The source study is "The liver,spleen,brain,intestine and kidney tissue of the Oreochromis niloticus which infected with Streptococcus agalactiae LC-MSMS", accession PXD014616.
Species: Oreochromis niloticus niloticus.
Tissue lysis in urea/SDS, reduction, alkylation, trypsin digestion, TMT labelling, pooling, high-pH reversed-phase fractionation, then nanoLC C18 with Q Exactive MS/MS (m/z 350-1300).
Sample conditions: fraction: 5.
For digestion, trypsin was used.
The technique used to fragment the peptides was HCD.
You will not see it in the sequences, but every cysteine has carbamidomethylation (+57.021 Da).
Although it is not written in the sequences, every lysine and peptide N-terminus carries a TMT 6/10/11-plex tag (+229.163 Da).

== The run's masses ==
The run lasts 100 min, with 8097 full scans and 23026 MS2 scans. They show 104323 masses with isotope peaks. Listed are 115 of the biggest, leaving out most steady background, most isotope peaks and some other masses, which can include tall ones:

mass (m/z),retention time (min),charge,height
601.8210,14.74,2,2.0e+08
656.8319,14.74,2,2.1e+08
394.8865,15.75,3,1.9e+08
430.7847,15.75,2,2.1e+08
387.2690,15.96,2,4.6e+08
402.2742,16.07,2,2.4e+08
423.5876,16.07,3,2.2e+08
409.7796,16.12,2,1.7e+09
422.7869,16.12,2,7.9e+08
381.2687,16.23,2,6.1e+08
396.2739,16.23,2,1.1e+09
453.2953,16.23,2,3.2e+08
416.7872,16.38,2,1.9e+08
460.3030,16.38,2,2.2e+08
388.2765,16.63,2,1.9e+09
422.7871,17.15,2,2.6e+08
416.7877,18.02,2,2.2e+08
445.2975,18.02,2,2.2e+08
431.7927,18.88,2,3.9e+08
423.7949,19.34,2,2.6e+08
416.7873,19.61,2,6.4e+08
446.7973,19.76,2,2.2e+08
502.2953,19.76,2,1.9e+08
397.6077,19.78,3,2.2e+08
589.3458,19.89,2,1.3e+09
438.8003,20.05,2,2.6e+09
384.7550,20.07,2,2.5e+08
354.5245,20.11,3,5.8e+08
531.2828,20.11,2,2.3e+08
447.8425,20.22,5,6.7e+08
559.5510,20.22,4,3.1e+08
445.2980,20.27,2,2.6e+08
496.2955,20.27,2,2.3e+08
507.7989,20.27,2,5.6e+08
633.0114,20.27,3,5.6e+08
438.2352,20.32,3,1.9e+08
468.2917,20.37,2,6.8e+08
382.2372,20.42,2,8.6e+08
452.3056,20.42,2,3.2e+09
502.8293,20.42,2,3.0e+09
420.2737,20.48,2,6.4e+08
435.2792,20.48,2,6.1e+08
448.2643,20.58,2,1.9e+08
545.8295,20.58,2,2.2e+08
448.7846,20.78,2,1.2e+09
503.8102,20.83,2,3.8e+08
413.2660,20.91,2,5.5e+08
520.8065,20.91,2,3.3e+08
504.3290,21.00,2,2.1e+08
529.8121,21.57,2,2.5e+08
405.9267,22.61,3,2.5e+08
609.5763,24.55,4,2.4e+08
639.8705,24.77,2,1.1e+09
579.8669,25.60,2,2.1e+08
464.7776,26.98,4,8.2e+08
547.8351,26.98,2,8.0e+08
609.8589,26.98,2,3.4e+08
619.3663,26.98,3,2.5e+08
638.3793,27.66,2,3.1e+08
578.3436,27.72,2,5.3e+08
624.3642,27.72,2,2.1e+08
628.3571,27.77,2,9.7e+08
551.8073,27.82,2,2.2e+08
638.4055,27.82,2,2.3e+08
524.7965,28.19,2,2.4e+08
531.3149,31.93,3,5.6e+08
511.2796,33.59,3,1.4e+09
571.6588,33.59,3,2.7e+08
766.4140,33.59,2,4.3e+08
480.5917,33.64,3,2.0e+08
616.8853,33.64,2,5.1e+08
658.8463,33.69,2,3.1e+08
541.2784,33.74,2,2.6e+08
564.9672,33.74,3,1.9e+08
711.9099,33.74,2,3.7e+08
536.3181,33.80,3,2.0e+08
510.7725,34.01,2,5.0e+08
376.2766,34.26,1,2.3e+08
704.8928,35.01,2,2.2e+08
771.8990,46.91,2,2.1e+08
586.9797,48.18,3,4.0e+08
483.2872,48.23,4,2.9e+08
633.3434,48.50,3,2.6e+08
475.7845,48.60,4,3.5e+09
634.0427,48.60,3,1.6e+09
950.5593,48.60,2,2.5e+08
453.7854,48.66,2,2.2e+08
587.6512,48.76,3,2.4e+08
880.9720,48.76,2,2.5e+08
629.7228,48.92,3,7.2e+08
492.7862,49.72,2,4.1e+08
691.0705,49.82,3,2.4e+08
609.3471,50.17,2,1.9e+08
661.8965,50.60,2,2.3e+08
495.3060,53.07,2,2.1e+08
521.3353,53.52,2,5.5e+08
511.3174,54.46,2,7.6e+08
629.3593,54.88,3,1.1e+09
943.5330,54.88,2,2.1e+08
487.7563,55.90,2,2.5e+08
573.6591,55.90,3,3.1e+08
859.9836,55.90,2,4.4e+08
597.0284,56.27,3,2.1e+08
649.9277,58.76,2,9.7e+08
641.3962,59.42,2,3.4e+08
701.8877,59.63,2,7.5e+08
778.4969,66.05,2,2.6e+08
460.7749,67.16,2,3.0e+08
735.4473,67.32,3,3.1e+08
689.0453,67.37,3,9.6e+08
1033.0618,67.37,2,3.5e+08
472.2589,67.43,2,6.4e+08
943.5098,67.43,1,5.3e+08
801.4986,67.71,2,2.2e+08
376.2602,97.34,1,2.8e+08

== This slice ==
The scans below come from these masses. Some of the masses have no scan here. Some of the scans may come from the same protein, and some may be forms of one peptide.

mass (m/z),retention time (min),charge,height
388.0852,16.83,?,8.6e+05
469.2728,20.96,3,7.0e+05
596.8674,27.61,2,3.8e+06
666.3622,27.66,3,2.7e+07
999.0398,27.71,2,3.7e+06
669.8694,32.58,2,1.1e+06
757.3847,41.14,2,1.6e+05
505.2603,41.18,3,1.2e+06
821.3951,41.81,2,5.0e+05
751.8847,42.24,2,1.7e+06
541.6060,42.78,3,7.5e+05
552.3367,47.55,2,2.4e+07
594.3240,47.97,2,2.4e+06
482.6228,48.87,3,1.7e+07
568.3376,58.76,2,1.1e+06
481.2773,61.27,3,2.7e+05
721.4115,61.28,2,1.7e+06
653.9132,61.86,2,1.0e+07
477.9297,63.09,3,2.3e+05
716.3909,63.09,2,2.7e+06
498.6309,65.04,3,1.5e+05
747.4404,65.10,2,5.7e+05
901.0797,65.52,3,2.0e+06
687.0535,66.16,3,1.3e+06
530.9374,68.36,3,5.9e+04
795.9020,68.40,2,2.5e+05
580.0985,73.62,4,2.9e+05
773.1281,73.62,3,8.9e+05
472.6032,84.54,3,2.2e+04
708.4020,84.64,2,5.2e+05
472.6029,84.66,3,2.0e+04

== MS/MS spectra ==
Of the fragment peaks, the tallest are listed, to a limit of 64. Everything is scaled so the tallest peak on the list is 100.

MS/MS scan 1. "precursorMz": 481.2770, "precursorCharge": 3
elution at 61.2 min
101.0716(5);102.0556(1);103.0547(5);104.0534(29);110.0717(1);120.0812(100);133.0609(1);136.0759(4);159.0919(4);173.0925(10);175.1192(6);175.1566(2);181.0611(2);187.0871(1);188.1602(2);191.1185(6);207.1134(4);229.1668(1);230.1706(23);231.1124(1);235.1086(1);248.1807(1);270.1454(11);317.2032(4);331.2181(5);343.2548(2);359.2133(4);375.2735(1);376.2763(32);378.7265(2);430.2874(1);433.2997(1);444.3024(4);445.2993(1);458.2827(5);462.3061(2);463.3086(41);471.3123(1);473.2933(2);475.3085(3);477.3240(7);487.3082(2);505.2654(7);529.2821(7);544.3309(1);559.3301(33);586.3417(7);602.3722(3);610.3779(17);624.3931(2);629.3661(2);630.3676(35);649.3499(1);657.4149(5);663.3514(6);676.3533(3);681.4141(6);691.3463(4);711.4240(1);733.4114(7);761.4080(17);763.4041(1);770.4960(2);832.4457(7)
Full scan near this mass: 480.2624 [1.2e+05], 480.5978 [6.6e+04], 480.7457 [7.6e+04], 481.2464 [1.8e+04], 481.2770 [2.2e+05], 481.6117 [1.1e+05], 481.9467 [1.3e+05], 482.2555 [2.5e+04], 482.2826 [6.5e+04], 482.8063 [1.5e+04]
Annotation: {"376.2763": "y1", "463.3086": "y2", "610.3779": "y3", "681.4141": "y4", "331.2181": "b1", "444.3024": "b2", "559.3301": "b3", "630.3676": "b4", "761.4080": "b5", "832.4457": "b6", "445.2993": "y2-18", "602.3722": "a4", "733.4114": "a5", "207.1134": "internal FS-28", "235.1086": "internal FS", "104.0534": "immonium M", "120.0812": "immonium F", "230.1706": "cleaved tag"}
Peptide call: TLDAMAFSK
Confidence: very strong, 99%

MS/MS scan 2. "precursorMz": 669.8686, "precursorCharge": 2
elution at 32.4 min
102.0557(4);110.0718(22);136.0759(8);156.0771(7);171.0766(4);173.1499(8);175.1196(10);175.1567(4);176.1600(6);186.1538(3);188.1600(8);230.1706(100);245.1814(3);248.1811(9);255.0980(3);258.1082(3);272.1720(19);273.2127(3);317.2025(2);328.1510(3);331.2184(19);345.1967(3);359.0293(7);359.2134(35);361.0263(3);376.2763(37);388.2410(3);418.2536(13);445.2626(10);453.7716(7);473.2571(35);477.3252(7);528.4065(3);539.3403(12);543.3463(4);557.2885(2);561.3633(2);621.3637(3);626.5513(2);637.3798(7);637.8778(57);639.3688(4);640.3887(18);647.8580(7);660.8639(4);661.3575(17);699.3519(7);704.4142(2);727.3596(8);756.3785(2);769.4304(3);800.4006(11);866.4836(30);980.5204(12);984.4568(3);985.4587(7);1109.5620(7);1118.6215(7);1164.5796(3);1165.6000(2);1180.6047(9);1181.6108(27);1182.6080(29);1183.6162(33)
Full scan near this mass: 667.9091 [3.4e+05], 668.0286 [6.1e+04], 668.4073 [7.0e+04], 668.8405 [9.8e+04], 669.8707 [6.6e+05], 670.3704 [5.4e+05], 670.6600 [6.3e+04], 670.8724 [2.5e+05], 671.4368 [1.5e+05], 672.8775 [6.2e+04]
Annotation: {"376.2763": "y1", "539.3403": "y2", "640.3887": "y3", "769.4304": "y4", "866.4836": "y5", "980.5204": "y6", "359.2134": "b1", "473.2571": "b2", "699.3519": "b4", "800.4006": "b5", "331.2184": "a1", "445.2626": "a2", "660.8639": "precursor-18^2", "661.3575": "precursor-17^2", "328.1510": "internal PET", "102.0557": "immonium E", "136.0759": "immonium Y", "230.1706": "cleaved tag"}
Peptide call: ENPETYK
Confidence: very strong, 99%

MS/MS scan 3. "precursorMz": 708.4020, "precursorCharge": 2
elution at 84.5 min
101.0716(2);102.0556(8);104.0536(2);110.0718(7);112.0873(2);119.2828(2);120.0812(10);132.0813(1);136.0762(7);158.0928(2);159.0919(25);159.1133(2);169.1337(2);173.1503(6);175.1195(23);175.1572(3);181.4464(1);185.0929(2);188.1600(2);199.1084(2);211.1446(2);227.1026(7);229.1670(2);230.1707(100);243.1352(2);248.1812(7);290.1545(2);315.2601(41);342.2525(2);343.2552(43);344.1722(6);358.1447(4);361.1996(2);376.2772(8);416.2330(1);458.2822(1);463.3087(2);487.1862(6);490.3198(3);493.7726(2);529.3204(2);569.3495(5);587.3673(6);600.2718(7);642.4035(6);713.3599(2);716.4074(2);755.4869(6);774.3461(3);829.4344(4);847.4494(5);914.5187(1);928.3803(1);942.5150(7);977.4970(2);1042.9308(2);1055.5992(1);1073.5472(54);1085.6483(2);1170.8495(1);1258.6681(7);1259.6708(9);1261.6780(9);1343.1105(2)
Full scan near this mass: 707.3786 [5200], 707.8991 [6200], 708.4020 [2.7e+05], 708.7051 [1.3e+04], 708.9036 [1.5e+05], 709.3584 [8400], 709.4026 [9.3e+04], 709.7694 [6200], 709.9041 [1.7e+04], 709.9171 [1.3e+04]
Annotation: {"175.1195": "y1", "361.1996": "y2", "587.3673": "y4", "716.4074": "y5", "847.4494": "y6", "1073.5472": "y8", "343.2552": "b1", "569.3495": "b3", "829.4344": "b5", "942.5150": "b6", "1055.5992": "b7", "158.0928": "y1-17", "344.1722": "y2-17", "315.2601": "a1", "914.5187": "a6", "199.1084": "internal PE-28", "227.1026": "internal PE", "243.1352": "internal EL", "358.1447": "internal PEM", "487.1862": "internal PEME", "600.2718": "internal PEMEL", "713.3599": "internal PEMELL", "102.0556": "immonium E", "104.0536": "immonium M", "112.0873": "immonium R-17", "159.0919": "immonium W", "230.1707": "cleaved tag"}
Peptide call: IPEMELLWR
Confidence: very strong, 99%

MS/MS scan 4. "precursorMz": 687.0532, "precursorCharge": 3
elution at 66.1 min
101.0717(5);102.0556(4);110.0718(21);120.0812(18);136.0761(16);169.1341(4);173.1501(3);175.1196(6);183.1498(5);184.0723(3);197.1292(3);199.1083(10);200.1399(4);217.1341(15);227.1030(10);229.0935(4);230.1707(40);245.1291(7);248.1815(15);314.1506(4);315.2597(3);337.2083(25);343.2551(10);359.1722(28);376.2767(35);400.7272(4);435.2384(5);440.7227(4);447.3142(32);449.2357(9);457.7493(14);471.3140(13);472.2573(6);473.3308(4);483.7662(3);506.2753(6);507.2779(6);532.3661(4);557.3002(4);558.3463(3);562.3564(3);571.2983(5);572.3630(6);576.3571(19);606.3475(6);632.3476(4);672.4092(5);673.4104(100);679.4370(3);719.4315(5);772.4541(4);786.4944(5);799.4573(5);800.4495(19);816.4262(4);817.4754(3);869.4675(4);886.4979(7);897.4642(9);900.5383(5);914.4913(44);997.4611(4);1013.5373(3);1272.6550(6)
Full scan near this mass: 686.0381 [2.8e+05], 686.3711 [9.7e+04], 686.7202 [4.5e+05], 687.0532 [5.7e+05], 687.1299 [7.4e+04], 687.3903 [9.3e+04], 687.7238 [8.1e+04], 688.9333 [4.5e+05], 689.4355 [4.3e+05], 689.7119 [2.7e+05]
Annotation: {"376.2767": "y1", "447.3142": "y2", "576.3571": "y3", "673.4104": "y4", "337.2083": "y4^2", "786.4944": "y5", "900.5383": "y6", "343.2551": "b1", "471.3140": "b2", "572.3630": "b3", "800.4495": "b5", "914.4913": "b6", "1272.6550": "b9", "558.3463": "y3-18", "897.4642": "b6-17", "315.2597": "a1", "772.4541": "a5", "886.4979": "a6", "199.1083": "internal PE-28", "217.1341": "internal PF-28", "227.1030": "internal PE", "229.0935": "internal NN", "245.1291": "internal PF", "359.1722": "internal NPF", "472.2573": "internal PFNI", "101.0717": "immonium Q", "102.0556": "immonium E", "120.0812": "immonium F", "230.1707": "cleaved tag"}
Peptide call: LQTNNNPFNIPEAK picked at isotope +1
Confidence: very strong, 99%

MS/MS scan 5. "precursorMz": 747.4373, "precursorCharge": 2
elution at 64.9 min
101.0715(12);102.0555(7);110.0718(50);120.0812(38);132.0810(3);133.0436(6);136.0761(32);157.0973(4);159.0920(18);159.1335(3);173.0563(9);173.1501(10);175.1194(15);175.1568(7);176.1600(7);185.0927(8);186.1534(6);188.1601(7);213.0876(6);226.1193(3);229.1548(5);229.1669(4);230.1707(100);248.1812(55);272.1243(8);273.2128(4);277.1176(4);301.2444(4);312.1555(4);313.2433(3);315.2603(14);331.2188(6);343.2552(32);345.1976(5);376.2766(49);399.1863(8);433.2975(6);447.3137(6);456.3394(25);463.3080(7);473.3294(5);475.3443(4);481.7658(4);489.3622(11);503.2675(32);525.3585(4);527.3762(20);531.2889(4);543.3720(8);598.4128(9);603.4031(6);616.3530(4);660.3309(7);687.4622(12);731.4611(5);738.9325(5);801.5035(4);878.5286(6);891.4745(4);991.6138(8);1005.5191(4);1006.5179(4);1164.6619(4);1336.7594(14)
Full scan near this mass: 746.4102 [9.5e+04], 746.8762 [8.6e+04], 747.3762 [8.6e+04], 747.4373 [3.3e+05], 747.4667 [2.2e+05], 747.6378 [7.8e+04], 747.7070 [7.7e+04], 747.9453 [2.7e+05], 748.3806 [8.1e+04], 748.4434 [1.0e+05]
Annotation: {"376.2766": "y1", "489.3622": "y2", "603.4031": "y3", "731.4611": "y4", "878.5286": "y5", "991.6138": "y6", "331.2188": "b1", "503.2675": "b3", "616.3530": "b4", "891.4745": "b6", "1005.5191": "b7", "738.9325": "precursor-17^2", "101.0715": "immonium Q", "120.0812": "immonium F", "230.1707": "cleaved tag", "1006.5179": "b7 iso1"}
Peptide call: TGDIFQNLK
Confidence: strong, 90%

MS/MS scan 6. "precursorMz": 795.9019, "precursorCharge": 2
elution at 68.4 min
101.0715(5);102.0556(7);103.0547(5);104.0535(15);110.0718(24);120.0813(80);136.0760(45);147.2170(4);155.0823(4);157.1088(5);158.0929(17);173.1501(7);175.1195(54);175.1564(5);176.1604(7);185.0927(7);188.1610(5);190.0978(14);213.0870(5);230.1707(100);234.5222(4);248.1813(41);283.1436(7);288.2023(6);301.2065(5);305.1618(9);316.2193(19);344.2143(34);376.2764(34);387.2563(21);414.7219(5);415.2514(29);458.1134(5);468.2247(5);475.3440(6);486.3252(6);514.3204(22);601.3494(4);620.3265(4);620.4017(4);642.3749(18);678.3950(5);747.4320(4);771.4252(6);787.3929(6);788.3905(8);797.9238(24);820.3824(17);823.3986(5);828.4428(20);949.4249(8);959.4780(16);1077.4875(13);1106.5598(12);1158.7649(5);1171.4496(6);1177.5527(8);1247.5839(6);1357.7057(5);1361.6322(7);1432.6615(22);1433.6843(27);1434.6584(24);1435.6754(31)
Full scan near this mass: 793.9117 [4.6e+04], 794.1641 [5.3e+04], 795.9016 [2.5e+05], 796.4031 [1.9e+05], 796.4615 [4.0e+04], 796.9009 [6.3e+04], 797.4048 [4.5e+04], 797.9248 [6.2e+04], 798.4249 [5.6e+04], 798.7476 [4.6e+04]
Annotation: {"175.1195": "y1", "820.3824": "y6", "949.4249": "y7", "1077.4875": "y8", "1247.5839": "y10", "344.2143": "b1", "415.2514": "b2", "514.3204": "b3", "642.3749": "b4", "771.4252": "b5", "828.4428": "b6", "959.4780": "b7", "1106.5598": "b8", "157.1088": "y1-18", "158.0929": "y1-17", "305.1618": "y2-17", "468.2247": "y3-17", "316.2193": "a1", "387.2563": "a2", "486.3252": "a3", "787.3929": "precursor-17^2", "101.0715": "immonium Q", "102.0556": "immonium E", "104.0535": "immonium M", "120.0813": "immonium F", "136.0760": "immonium Y", "230.1707": "cleaved tag"}
Peptide call: NAVQEGMFYFR
Confidence: very strong, 99%

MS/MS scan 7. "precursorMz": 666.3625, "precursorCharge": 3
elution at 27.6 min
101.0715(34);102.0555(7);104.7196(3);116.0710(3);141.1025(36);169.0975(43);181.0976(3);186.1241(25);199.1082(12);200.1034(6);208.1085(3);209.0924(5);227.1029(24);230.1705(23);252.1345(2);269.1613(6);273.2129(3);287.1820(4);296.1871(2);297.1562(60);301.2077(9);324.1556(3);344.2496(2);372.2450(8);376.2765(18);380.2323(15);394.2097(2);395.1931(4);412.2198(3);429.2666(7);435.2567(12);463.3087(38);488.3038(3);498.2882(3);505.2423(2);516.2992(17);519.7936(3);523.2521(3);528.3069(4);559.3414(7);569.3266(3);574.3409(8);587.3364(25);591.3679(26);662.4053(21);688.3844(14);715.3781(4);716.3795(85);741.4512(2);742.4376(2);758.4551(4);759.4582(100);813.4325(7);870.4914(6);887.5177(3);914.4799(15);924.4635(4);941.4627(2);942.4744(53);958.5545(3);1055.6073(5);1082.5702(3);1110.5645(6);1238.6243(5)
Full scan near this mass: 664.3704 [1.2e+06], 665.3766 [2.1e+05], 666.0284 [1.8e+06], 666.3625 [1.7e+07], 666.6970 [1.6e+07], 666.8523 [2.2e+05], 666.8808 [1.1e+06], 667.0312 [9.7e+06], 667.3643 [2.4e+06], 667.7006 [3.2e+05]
Annotation: {"376.2765": "y1", "463.3087": "y2", "591.3679": "y3", "296.1871": "y3^2", "662.4053": "y4", "759.4582": "y5", "380.2323": "y5^2", "887.5177": "y6", "958.5545": "y7", "1055.6073": "y8", "528.3069": "y8^2", "301.2077": "b1", "372.2450": "b2", "429.2666": "b3", "516.2992": "b4", "587.3364": "b5", "716.3795": "b6", "813.4325": "b7", "942.4744": "b8", "1110.5645": "b10", "1238.6243": "b11", "574.3409": "y3-17", "287.1820": "y3-18^2", "741.4512": "y5-18", "742.4376": "y5-17", "870.4914": "y6-17", "435.2567": "y6-18^2", "519.7936": "y8-17^2", "498.2882": "b4-18", "569.3266": "b5-18", "924.4635": "b8-18", "273.2129": "a1", "344.2496": "a2", "488.3038": "a4", "559.3414": "a5", "688.3844": "a6", "914.4799": "a8", "1082.5702": "a10", "141.1025": "internal PA-28", "169.0975": "internal PA", "199.1082": "internal EP-28", "200.1034": "internal AQ", "209.0924": "internal EP-18", "227.1029": "internal EP", "297.1562": "internal PAQ", "324.1556": "internal PEP", "394.2097": "internal PAQP", "395.1931": "internal PEPA", "523.2521": "internal PEPAQ", "101.0715": "immonium Q", "102.0555": "immonium E", "230.1705": "cleaved tag"}
Peptide call: AAGSAEPEPAQPAQSK
Confidence: very strong, 99%

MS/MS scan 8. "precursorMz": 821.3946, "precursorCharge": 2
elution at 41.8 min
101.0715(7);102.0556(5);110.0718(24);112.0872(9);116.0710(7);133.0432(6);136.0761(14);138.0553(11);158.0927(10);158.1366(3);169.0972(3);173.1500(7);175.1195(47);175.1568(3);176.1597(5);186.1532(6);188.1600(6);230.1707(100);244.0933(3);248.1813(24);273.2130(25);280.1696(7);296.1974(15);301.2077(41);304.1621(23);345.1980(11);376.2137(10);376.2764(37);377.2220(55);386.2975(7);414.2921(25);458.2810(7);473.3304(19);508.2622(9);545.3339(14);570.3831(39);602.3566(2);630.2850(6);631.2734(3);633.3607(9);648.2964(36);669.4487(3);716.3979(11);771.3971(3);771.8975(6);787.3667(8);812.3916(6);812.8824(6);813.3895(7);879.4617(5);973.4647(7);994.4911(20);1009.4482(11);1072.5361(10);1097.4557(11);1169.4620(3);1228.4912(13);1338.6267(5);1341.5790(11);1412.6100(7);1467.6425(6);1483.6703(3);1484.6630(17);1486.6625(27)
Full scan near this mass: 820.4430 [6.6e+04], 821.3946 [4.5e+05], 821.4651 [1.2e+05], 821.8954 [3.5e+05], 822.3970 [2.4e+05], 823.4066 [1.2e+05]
Annotation: {"175.1195": "y1", "304.1621": "y2", "648.2964": "y5", "1097.4557": "y9", "1228.4912": "y10", "1341.5790": "y11", "301.2077": "b1", "414.2921": "b2", "545.3339": "b3", "602.3566": "b4", "716.3979": "b5", "879.4617": "b6", "994.4911": "b7", "1338.6267": "b10", "158.0927": "y1-17", "630.2850": "y5-18", "631.2734": "y5-17", "273.2130": "a1", "386.2975": "a2", "812.3916": "precursor-18^2", "812.8824": "precursor-17^2", "101.0715": "immonium Q", "102.0556": "immonium E", "112.0872": "immonium R-17", "136.0761": "immonium Y", "230.1707": "cleaved tag", "813.3895": "precursor-17^2 iso1"}
Peptide call: ALMGNYDQSEER
Confidence: very strong, 99%

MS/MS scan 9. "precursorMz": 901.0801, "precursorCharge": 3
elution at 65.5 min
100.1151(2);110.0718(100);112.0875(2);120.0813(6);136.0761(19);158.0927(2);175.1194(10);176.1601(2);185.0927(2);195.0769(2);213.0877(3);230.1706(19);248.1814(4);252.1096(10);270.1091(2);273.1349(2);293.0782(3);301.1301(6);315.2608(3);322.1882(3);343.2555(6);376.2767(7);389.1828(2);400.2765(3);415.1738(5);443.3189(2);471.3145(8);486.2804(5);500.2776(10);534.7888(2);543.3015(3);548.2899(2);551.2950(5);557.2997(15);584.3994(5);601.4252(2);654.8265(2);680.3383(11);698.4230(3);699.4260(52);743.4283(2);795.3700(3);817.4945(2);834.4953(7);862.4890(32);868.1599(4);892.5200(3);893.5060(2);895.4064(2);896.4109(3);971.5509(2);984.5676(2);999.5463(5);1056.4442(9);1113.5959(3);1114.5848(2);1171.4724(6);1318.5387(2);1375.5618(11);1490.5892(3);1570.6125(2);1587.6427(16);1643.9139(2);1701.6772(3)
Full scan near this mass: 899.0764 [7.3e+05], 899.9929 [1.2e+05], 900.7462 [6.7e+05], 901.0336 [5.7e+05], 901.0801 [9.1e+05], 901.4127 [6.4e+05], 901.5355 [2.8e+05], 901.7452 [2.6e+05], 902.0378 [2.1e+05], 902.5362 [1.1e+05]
Annotation: {"175.1194": "y1", "322.1882": "y2", "551.2950": "y4", "680.3383": "y5", "795.3700": "y6", "896.4109": "y7", "1056.4442": "y8", "1171.4724": "y9", "1318.5387": "y10", "1375.5618": "y11", "1490.5892": "y12", "1587.6427": "y13", "1701.6772": "y14", "343.2555": "b1", "400.2765": "b2", "471.3145": "b3", "584.3994": "b4", "699.4260": "b5", "862.4890": "b6", "999.5463": "b7", "500.2776": "b7^2", "1113.5959": "b8", "557.2997": "b8^2", "158.0927": "y1-17", "389.1828": "y6-18^2", "1570.6125": "y13-17", "548.2899": "b8-18^2", "654.8265": "b10-17^2", "315.2608": "a1", "443.3189": "a3", "834.4953": "a6", "971.5509": "a7", "185.0927": "internal PD-28", "213.0877": "internal PD", "252.1096": "internal HN", "270.1091": "internal PDG", "273.1349": "internal YH-28", "301.1301": "internal YH", "415.1738": "internal YHN", "110.0718": "immonium H", "112.0875": "immonium R-17", "120.0813": "immonium F", "136.0761": "immonium Y", "230.1706": "cleaved tag"}
Peptide call: LGALDYHNPDGFDCTDETQFR picked at isotope +1
Confidence: very strong, 99%

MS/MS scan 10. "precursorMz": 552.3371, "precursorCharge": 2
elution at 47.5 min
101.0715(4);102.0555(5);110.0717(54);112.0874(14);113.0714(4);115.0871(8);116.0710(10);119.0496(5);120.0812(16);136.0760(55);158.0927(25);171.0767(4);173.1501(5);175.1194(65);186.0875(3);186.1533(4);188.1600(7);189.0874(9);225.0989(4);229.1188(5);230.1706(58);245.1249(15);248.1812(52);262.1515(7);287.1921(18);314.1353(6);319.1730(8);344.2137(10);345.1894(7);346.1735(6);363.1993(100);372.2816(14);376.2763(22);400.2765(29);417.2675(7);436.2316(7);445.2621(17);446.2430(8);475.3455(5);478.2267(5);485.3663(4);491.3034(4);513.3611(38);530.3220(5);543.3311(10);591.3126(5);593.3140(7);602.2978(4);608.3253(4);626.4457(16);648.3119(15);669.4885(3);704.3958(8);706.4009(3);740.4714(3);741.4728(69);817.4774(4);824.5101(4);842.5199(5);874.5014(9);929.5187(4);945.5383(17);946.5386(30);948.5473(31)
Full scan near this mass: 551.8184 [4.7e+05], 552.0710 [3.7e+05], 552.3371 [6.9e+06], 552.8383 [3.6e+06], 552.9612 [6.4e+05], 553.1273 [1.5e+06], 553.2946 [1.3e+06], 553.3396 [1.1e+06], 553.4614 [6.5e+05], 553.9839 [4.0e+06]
Annotation: {"175.1194": "y1", "262.1515": "y2", "363.1993": "y3", "478.2267": "y4", "591.3126": "y5", "704.3958": "y6", "817.4774": "y7", "287.1921": "b1", "400.2765": "b2", "513.3611": "b3", "626.4457": "b4", "741.4728": "b5", "842.5199": "b6", "158.0927": "y1-17", "245.1249": "y2-17", "345.1894": "y3-18", "346.1735": "y3-17", "824.5101": "b6-18", "372.2816": "a2", "485.3663": "a3", "543.3311": "precursor-18^2", "171.0767": "internal TS-18", "189.0874": "internal TS", "229.1188": "internal LD", "112.0874": "immonium R-17", "230.1706": "cleaved tag"}
Peptide call: GILLDTSR
Confidence: very strong, 99%

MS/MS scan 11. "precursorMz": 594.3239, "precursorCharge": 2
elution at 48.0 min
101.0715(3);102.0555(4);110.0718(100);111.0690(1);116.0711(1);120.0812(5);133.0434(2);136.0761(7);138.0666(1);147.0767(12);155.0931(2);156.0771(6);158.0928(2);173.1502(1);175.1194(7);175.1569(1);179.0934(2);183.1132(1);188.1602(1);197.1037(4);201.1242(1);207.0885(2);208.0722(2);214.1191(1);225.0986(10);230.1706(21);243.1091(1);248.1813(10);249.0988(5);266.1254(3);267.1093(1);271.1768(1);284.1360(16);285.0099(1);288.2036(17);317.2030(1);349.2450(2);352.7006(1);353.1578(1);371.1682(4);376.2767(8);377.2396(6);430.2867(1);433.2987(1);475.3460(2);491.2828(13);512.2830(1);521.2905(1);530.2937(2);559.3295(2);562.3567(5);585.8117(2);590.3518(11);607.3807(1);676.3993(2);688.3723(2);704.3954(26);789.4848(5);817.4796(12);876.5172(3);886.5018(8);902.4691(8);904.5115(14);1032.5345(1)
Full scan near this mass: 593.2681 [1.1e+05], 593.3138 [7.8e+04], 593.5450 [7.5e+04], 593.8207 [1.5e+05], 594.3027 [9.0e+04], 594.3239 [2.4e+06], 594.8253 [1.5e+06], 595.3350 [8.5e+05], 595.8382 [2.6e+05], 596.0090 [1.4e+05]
Annotation: {"147.0767": "y1", "284.1360": "y2", "371.1682": "y3", "377.2396": "b1", "491.2828": "b2", "590.3518": "b3", "704.3954": "b4", "817.4796": "b5", "904.5115": "b6", "521.2905": "b7^2", "266.1254": "y2-18", "267.1093": "y2-17", "353.1578": "y3-18", "886.5018": "b6-18", "512.2830": "b7-18^2", "349.2450": "a1", "562.3567": "a3", "676.3993": "a4", "789.4848": "a5", "876.5172": "a6", "585.8117": "precursor-17^2", "183.1132": "internal LS-18", "197.1037": "internal SH-28", "201.1242": "internal LS", "207.0885": "internal SH-18", "214.1191": "internal NV", "225.0986": "internal SH", "101.0715": "immonium Q", "110.0718": "immonium H", "120.0812": "immonium F", "230.1706": "cleaved tag"}
Peptide call: FNVNLSHQ
Confidence: very strong, 99%

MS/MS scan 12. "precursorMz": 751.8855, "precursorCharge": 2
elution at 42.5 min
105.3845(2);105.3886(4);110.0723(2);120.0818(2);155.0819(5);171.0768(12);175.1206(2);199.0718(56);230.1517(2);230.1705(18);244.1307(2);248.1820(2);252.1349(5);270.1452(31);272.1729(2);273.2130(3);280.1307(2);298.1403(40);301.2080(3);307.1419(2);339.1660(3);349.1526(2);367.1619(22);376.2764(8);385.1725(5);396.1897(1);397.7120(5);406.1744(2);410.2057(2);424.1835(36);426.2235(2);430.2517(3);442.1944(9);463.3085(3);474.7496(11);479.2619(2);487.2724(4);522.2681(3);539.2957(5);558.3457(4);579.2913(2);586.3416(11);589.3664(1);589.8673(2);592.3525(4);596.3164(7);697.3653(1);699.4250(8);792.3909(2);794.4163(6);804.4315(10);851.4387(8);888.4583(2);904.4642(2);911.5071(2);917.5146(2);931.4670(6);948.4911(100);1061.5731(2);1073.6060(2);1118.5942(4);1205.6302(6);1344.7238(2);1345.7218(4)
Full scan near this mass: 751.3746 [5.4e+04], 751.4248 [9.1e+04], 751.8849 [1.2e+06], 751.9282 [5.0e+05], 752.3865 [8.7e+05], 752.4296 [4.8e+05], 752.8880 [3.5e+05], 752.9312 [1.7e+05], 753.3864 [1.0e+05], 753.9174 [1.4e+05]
Annotation: none
Peptide call: no peptide assigned

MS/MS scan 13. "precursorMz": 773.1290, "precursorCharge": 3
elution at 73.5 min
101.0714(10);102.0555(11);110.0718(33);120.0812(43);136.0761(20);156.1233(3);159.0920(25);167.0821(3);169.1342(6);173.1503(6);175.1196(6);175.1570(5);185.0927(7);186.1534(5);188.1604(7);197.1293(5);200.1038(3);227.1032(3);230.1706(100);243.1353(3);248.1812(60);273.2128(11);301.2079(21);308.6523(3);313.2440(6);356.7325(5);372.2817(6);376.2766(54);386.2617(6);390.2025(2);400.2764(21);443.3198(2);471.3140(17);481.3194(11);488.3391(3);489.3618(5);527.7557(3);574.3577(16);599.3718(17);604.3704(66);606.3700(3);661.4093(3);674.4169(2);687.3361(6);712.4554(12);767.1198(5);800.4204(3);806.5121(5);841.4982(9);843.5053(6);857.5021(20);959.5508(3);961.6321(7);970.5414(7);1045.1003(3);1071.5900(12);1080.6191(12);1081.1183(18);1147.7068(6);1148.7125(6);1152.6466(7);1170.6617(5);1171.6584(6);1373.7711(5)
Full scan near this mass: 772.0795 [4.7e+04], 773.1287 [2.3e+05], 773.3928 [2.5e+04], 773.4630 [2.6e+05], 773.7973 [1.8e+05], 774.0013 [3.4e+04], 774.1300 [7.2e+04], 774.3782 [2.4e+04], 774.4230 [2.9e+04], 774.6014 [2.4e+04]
Annotation: {"376.2766": "y1", "604.3704": "y3", "961.6321": "y4", "481.3194": "y4^2", "1147.7068": "y5", "574.3577": "y5^2", "674.4169": "y7^2", "959.5508": "y12^2", "301.2079": "b1", "400.2764": "b2", "471.3140": "b3", "599.3718": "b4", "712.4554": "b5", "841.4982": "b6", "970.5414": "b7", "1071.5900": "b8", "1170.6617": "b9", "857.5021": "b11^2", "1152.6466": "b9-18", "273.2128": "a1", "372.2817": "a2", "443.3198": "a3", "767.1198": "precursor-18^3", "200.1038": "internal AQ", "243.1353": "internal LE", "101.0714": "immonium Q", "102.0555": "immonium E", "159.0920": "immonium W", "230.1706": "cleaved tag", "1148.7125": "y5 iso1", "1171.6584": "b9 iso1"}
Peptide call: AVAQLEETVWKPMK
Confidence: strong, 90%

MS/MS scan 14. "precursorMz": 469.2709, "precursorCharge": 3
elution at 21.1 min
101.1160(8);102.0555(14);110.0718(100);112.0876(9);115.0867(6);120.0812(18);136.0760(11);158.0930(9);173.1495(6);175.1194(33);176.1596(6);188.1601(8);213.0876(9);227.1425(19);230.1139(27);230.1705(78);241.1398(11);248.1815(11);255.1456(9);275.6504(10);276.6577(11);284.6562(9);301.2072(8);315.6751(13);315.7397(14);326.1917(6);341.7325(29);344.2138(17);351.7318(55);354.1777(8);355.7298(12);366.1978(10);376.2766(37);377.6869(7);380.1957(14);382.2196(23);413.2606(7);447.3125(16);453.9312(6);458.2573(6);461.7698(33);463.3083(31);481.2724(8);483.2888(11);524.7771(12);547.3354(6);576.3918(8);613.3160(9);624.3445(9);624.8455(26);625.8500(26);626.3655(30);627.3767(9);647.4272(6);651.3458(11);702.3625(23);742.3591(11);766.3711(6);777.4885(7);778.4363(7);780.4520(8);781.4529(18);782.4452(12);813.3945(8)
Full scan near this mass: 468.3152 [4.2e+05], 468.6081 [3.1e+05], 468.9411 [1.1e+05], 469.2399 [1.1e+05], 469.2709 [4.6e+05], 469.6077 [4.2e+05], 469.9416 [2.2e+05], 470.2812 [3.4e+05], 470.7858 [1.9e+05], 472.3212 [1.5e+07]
Annotation: {"376.2766": "y1", "463.3083": "y2", "576.3918": "y3", "647.4272": "y4", "315.6751": "b3^2", "380.1957": "b4^2", "613.3160": "b3-17", "742.3591": "b4-17", "813.3945": "b5-17", "102.0555": "immonium E", "112.0876": "immonium R-17", "230.1705": "cleaved tag"}
Peptide call: ERDEALSK
Confidence: moderate, 70%

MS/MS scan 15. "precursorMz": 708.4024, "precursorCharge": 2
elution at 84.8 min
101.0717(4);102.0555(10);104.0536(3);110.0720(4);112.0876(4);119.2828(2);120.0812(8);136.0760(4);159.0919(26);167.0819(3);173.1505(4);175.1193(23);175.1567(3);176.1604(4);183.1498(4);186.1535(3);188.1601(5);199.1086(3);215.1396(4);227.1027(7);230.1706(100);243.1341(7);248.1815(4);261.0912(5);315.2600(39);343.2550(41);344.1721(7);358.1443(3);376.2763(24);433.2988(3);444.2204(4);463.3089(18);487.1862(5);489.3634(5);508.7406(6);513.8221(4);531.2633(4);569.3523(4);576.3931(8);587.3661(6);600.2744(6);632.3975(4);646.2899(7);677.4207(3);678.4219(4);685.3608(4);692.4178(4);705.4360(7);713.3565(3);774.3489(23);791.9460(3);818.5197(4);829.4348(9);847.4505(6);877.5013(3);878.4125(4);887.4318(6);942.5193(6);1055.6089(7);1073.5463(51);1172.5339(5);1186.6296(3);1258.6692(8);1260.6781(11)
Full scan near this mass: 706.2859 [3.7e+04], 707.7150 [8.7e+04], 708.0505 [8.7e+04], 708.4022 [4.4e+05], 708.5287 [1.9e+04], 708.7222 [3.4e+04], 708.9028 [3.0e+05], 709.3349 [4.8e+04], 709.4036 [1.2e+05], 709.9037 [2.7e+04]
Same precursor as scan 3 and at about the same time. The peaks in common include that scan's b3, b5, b6, b7, y1, y4, y6 and y8.
Annotation: {"175.1193": "y1", "587.3661": "y4", "847.4505": "y6", "1073.5463": "y8", "343.2550": "b1", "569.3523": "b3", "829.4348": "b5", "942.5193": "b6", "1055.6089": "b7", "344.1721": "y2-17", "315.2600": "a1", "358.1443": "internal PEM", "487.1862": "internal PEME", "600.2744": "internal PEMEL", "713.3565": "internal PEMELL", "102.0555": "immonium E", "104.0536": "immonium M", "112.0876": "immonium R-17", "159.0919": "immonium W", "230.1706": "cleaved tag"}
Peptide call: IPEMELLWR
Confidence: very strong, 99%

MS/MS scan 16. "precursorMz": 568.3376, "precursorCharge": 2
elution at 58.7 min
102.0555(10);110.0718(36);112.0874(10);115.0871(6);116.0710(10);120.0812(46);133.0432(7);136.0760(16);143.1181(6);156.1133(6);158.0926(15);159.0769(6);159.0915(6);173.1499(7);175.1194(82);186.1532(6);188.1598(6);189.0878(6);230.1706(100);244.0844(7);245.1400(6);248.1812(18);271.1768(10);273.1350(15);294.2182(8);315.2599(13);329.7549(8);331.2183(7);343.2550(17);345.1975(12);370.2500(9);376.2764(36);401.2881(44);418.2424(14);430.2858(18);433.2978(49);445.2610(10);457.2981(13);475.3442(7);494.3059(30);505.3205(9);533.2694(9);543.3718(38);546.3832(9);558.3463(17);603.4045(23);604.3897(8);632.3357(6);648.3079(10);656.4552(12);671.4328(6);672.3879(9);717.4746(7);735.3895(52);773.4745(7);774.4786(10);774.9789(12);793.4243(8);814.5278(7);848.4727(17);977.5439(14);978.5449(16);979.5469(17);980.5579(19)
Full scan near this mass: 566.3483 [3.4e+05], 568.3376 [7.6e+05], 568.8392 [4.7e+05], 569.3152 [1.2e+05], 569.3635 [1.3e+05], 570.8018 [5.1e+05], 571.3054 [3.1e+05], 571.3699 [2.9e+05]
Annotation: {"175.1194": "y1", "401.2881": "y3", "793.4243": "y6", "343.2550": "b1", "457.2981": "b2", "735.3895": "b4", "848.4727": "b5", "158.0926": "y1-17", "271.1768": "y2-17", "315.2599": "a1", "112.0874": "immonium R-17", "136.0760": "immonium Y", "230.1706": "cleaved tag"}
Peptide call: INYDLLR
Confidence: strong, 90%

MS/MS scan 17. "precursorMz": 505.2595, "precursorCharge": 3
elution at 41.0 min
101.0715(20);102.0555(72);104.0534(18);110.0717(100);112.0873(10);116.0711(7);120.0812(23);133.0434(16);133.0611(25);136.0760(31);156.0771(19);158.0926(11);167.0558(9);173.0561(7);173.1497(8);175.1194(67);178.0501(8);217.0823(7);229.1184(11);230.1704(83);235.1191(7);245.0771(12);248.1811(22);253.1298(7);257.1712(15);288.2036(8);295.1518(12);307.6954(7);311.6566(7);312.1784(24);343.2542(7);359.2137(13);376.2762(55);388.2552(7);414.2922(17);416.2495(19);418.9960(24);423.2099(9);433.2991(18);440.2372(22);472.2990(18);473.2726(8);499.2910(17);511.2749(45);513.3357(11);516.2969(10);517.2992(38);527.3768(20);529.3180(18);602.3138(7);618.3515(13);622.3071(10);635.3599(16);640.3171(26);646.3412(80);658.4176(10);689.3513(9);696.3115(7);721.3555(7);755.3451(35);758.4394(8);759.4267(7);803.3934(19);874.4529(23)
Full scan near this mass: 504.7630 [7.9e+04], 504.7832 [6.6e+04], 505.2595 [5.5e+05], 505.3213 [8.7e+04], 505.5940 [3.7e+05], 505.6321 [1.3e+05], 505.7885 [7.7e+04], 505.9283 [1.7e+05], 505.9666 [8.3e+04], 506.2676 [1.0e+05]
Annotation: {"175.1194": "y1", "312.1784": "y2", "440.2372": "y3", "511.2749": "y4", "640.3171": "y5", "755.3451": "y6", "416.2495": "b1", "517.2992": "b2", "646.3412": "b3", "759.4267": "b4", "874.4529": "b5", "158.0926": "y1-17", "295.1518": "y2-17", "423.2099": "y3-17", "622.3071": "y5-18", "311.6566": "y5-18^2", "499.2910": "b2-18", "388.2552": "a1", "618.3515": "a3", "217.0823": "internal DE-28", "229.1184": "internal LD", "245.0771": "internal DE", "101.0715": "immonium Q", "102.0555": "immonium E", "110.0717": "immonium H", "112.0873": "immonium R-17", "230.1704": "cleaved tag"}
Peptide call: WTELDEAQHR
Confidence: very strong, 99%

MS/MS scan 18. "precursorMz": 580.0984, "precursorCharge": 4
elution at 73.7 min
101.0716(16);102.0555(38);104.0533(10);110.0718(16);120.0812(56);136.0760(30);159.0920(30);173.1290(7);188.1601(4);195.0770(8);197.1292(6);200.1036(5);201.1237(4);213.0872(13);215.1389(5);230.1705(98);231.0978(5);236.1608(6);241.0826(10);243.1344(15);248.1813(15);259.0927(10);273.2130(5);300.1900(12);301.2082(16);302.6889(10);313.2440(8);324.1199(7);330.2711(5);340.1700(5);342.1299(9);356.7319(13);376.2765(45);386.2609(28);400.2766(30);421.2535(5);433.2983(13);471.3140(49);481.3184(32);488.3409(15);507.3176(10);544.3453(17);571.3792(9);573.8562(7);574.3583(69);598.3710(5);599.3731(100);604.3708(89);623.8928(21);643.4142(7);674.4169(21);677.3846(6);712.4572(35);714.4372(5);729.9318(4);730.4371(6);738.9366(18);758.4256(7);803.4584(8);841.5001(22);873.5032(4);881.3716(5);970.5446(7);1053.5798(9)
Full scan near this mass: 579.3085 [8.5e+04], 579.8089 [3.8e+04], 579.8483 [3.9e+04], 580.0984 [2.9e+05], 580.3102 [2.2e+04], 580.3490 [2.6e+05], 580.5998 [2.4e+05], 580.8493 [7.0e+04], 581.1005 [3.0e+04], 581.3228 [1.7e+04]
The same neutral mass as scan 13, at another charge and at about the same time. The peaks in common include scan 13's b5, b6, b7, y1, y3, y4^2, y5^2 and y7^2.
Annotation: {"376.2765": "y1", "507.3176": "y2", "604.3708": "y3", "302.6889": "y3^2", "481.3184": "y4^2", "574.3583": "y5^2", "623.8928": "y6^2", "674.4169": "y7^2", "738.9366": "y8^2", "803.4584": "y9^2", "301.2082": "b1", "400.2766": "b2", "471.3140": "b3", "599.3731": "b4", "712.4572": "b5", "841.5001": "b6", "970.5446": "b7", "729.9318": "y8-18^2", "1053.5798": "b8-18", "273.2130": "a1", "571.3792": "a4", "173.1290": "internal TV-28", "200.1036": "internal AQ", "201.1237": "internal TV", "213.0872": "internal ET-18", "215.1389": "internal LE-28", "231.0978": "internal ET", "241.0826": "internal EE-18", "243.1344": "internal LE", "259.0927": "internal EE", "544.3453": "internal WK", "643.4142": "internal VWK", "101.0716": "immonium Q", "102.0555": "immonium E", "104.0533": "immonium M", "159.0920": "immonium W", "230.1705": "cleaved tag", "730.4371": "y8-18^2 iso1"}
Peptide call: AVAQLEETVWKPMK
Confidence: very strong, 99%

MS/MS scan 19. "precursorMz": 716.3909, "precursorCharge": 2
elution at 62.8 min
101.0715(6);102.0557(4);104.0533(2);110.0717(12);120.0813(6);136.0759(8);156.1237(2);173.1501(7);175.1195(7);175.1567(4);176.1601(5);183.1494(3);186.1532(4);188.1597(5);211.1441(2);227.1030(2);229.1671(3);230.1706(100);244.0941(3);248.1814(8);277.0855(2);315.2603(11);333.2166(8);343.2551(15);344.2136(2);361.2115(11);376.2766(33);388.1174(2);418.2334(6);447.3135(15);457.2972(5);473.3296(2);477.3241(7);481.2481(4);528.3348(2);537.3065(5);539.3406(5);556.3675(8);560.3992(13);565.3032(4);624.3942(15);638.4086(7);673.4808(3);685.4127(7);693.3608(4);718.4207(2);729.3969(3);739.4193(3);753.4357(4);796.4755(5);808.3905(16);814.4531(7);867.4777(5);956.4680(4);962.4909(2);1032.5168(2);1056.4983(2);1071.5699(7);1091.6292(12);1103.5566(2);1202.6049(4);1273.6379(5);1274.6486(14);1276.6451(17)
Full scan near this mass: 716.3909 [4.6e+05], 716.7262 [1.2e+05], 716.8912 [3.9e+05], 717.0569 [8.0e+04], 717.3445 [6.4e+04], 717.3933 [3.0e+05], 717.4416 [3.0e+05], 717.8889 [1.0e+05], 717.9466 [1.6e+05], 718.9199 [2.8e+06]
Annotation: {"376.2766": "y1", "477.3241": "y2", "624.3942": "y3", "739.4193": "y4", "867.4777": "y6", "1071.5699": "y8", "361.2115": "b1", "418.2334": "b2", "565.3032": "b3", "693.3608": "b5", "808.3905": "b6", "1056.4983": "b8", "333.2166": "a1", "537.3065": "a3", "244.0941": "internal GAD", "104.0533": "immonium M", "120.0813": "immonium F", "230.1706": "cleaved tag"}
Peptide call: MGFGADFTK
Confidence: very strong, 99%

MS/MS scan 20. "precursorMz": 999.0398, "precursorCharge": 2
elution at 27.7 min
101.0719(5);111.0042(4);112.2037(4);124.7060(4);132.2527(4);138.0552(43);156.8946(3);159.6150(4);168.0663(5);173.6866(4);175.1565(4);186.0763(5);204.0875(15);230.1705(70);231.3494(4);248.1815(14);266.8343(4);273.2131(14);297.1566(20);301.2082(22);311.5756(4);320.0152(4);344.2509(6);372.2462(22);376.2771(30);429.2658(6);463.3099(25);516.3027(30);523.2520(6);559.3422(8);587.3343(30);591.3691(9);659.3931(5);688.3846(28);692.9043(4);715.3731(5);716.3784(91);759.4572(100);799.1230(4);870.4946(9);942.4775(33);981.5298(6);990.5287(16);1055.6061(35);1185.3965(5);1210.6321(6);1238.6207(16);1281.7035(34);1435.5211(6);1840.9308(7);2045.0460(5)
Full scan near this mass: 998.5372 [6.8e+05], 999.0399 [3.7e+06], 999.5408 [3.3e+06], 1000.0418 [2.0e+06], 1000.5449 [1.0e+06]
Same neutral mass as scan 7, in a different charge state and at about the same time. The peaks in common include scan 7's b6, b8, b11, y1, y2, y3, y5 and y8.
Annotation: {"376.2771": "y1", "463.3099": "y2", "591.3691": "y3", "759.4572": "y5", "1055.6061": "y8", "1281.7035": "y10", "301.2082": "b1", "372.2462": "b2", "429.2658": "b3", "516.3027": "b4", "587.3343": "b5", "716.3784": "b6", "942.4775": "b8", "1238.6207": "b11", "870.4946": "y6-17", "273.2131": "a1", "344.2509": "a2", "559.3422": "a5", "688.3846": "a6", "1210.6321": "a11", "990.5287": "precursor-17^2", "297.1566": "internal PAQ", "523.2520": "internal PEPAQ", "101.0719": "immonium Q", "230.1705": "cleaved tag"}
Peptide call: AAGSAEPEPAQPAQSK
Confidence: very strong, 99%

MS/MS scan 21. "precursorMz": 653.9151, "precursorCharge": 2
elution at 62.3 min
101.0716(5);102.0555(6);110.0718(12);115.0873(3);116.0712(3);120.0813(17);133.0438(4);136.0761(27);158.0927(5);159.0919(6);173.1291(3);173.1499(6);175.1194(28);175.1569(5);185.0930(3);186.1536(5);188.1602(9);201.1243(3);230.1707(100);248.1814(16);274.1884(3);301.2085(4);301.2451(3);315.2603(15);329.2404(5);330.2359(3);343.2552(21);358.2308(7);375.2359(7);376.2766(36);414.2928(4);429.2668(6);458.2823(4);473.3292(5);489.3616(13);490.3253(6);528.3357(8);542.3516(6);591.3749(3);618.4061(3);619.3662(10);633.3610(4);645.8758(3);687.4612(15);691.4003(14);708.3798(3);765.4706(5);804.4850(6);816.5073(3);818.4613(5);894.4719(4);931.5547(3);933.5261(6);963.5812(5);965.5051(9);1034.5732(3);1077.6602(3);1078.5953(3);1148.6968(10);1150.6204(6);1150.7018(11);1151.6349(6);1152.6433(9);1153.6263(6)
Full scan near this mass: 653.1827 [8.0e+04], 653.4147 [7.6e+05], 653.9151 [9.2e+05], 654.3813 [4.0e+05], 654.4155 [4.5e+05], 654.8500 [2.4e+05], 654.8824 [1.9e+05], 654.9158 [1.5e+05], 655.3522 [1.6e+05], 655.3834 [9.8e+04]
Annotation: {"376.2766": "y1", "489.3616": "y2", "618.4061": "y3", "765.4706": "y4", "301.2085": "b1", "429.2668": "b2", "542.3516": "b3", "818.4613": "b5", "931.5547": "b6", "101.0716": "immonium Q", "102.0555": "immonium E", "120.0813": "immonium F", "230.1707": "cleaved tag"}
Peptide call: AQLFEIK
Confidence: strong, 90%
Apparently also in the isolation window: LANYLETVR, charge 2, m/z 654.38; its peaks: y1 175.1194, y2 274.1884, y3 375.2359, b2 414.2928, b3 528.3357, b4 691.4003, b5 804.4850, y7 894.4719, b6 933.5261, y8 965.5051, b7 1034.5732

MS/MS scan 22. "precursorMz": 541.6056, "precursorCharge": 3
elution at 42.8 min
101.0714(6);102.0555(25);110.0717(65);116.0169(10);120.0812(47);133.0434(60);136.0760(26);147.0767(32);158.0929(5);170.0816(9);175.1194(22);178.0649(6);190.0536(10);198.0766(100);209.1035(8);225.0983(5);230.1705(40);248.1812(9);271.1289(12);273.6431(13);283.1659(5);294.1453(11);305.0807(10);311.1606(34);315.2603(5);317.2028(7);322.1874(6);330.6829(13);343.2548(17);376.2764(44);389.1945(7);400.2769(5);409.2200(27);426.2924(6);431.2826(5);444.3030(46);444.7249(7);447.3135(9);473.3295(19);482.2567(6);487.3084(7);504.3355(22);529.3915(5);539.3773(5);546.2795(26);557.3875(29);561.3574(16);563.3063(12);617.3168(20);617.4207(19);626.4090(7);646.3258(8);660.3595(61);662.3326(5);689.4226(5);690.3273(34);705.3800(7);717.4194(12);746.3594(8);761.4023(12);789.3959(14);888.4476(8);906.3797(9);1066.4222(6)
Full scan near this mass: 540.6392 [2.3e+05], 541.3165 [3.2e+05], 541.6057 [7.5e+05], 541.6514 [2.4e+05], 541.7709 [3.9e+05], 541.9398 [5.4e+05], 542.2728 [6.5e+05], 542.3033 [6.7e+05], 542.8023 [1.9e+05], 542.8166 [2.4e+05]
Annotation: {"175.1194": "y1", "322.1874": "y2", "409.2200": "y3", "546.2795": "y4", "273.6431": "y4^2", "617.3168": "y5", "746.3594": "y6", "1066.4222": "y8", "343.2548": "b1", "444.3030": "b2", "557.3875": "b3", "717.4194": "b4", "158.0929": "y1-17", "426.2924": "b2-18", "539.3773": "b3-18", "315.2603": "a1", "529.3915": "a3", "689.4226": "a4", "102.0555": "immonium E", "110.0717": "immonium H", "120.0812": "immonium F", "133.0434": "immonium C(cam)", "230.1705": "cleaved tag"}
Peptide call: LTICCEAHSFR
Confidence: very strong, 99%

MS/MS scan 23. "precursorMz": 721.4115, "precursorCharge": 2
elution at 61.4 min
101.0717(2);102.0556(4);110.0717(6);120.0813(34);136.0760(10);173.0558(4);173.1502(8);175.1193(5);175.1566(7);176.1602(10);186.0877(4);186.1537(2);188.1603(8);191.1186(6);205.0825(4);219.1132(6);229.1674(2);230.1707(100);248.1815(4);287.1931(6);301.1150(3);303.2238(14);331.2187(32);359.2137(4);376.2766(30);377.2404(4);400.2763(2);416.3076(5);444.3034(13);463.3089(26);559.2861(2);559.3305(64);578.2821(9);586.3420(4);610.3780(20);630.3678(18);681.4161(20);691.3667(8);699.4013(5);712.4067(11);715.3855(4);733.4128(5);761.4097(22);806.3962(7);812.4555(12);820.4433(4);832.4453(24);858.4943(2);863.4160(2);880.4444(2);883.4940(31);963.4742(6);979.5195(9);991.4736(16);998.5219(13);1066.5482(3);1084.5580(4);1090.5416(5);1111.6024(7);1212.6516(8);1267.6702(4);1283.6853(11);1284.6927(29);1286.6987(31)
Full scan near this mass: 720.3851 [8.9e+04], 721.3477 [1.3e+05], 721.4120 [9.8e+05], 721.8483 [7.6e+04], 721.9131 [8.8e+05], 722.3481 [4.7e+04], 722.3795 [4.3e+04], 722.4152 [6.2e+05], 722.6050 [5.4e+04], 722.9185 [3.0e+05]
Same neutral mass as scan 1, at another charge and at about the same time. Recurring here: that scan's b3, b4, b5, b6, y1, y2, y3 and y4.
Annotation: {"376.2766": "y1", "463.3089": "y2", "610.3780": "y3", "681.4161": "y4", "812.4555": "y5", "883.4940": "y6", "998.5219": "y7", "1111.6024": "y8", "331.2187": "b1", "444.3034": "b2", "559.3305": "b3", "630.3678": "b4", "761.4097": "b5", "832.4453": "b6", "979.5195": "b7", "1066.5482": "b8", "303.2238": "a1", "416.3076": "a2", "733.4128": "a5", "712.4067": "precursor-18^2", "191.1186": "internal AF-28", "219.1132": "internal AF", "120.0813": "immonium F", "230.1707": "cleaved tag"}
Peptide call: TLDAMAFSK
Confidence: very strong, 99%

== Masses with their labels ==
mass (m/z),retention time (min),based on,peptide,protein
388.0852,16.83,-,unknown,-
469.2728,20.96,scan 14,ERDEALSK (uncertain),"NCOR2, if the peptide is right"
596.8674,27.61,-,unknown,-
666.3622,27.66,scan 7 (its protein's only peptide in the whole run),AAGSAEPEPAQPAQSK,EIF3G (rests on one peptide)
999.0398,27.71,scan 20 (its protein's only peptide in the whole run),AAGSAEPEPAQPAQSK,EIF3G (rests on one peptide)
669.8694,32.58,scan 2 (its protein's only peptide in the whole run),ENPETYK,wbp11 (rests on one peptide)
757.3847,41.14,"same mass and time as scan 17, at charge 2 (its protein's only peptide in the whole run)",WTELDEAQHR,STRIP1 (rests on one peptide)
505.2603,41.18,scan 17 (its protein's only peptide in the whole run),WTELDEAQHR,STRIP1 (rests on one peptide)
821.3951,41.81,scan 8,ALMGNYDQSEER,NCOR2
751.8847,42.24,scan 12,unknown,-
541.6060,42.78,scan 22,LTICCEAHSFR,lgals9l3
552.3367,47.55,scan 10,GILLDTSR,HEXA
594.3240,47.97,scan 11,FNVNLSHQ,lgals9l3
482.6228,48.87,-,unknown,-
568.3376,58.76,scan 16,INYDLLR,GCLC
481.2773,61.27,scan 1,TLDAMAFSK,HEXA
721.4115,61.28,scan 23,TLDAMAFSK,HEXA
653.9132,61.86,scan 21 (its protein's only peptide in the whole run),AQLFEIK,KMT2A (rests on one peptide)
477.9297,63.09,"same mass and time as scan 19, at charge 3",MGFGADFTK,HEXA
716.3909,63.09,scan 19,MGFGADFTK,HEXA
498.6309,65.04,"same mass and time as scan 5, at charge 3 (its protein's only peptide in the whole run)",TGDIFQNLK,rela (rests on one peptide)
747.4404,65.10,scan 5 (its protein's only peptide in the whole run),TGDIFQNLK,rela (rests on one peptide)
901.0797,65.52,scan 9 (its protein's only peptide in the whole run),LGALDYHNPDGFDCTDETQFR picked at isotope +1,RTRAF (rests on one peptide)
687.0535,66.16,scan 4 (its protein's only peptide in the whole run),LQTNNNPFNIPEAK picked at isotope +1,rela (rests on one peptide)
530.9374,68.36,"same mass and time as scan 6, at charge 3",NAVQEGMFYFR,GCLC
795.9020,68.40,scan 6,NAVQEGMFYFR,GCLC
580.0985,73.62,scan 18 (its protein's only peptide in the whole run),AVAQLEETVWKPMK,Uncharacterized protein (A0A669DUE7) (rests on one peptide)
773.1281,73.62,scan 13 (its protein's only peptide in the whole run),AVAQLEETVWKPMK,Uncharacterized protein (A0A669DUE7) (rests on one peptide)
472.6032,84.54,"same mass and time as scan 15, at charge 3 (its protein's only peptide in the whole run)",IPEMELLWR,INTS3 (rests on one peptide)
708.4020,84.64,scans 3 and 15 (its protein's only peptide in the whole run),IPEMELLWR,INTS3 (rests on one peptide)
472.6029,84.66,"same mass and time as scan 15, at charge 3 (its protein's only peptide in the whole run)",IPEMELLWR,INTS3 (rests on one peptide)

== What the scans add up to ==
- Scans 1, 10, 19 and 23: 3 peptides of Beta-hexosaminidase (HEXA, A0A669E6Y1). These scans cover residues 189-196, 207-215 and 360-368 of its 596 residues.
- Scans 4 and 5: 2 peptides of V-rel avian reticuloendotheliosis viral oncogene homolog A (rela, A0A669AZX6). These scans cover residues 130-143 and 302-310 of its 616 residues.
- Scans 6 and 16: 2 peptides of Glutamate--cysteine ligase (GCLC, A0A669B4W1). These scans cover residues 478-488 and 600-606 of its 639 residues.
- Scans 11 and 22: 2 peptides of Galectin (lgals9l3, I3KBZ5). These scans cover residues 225-232 and 277-287 of its 324 residues.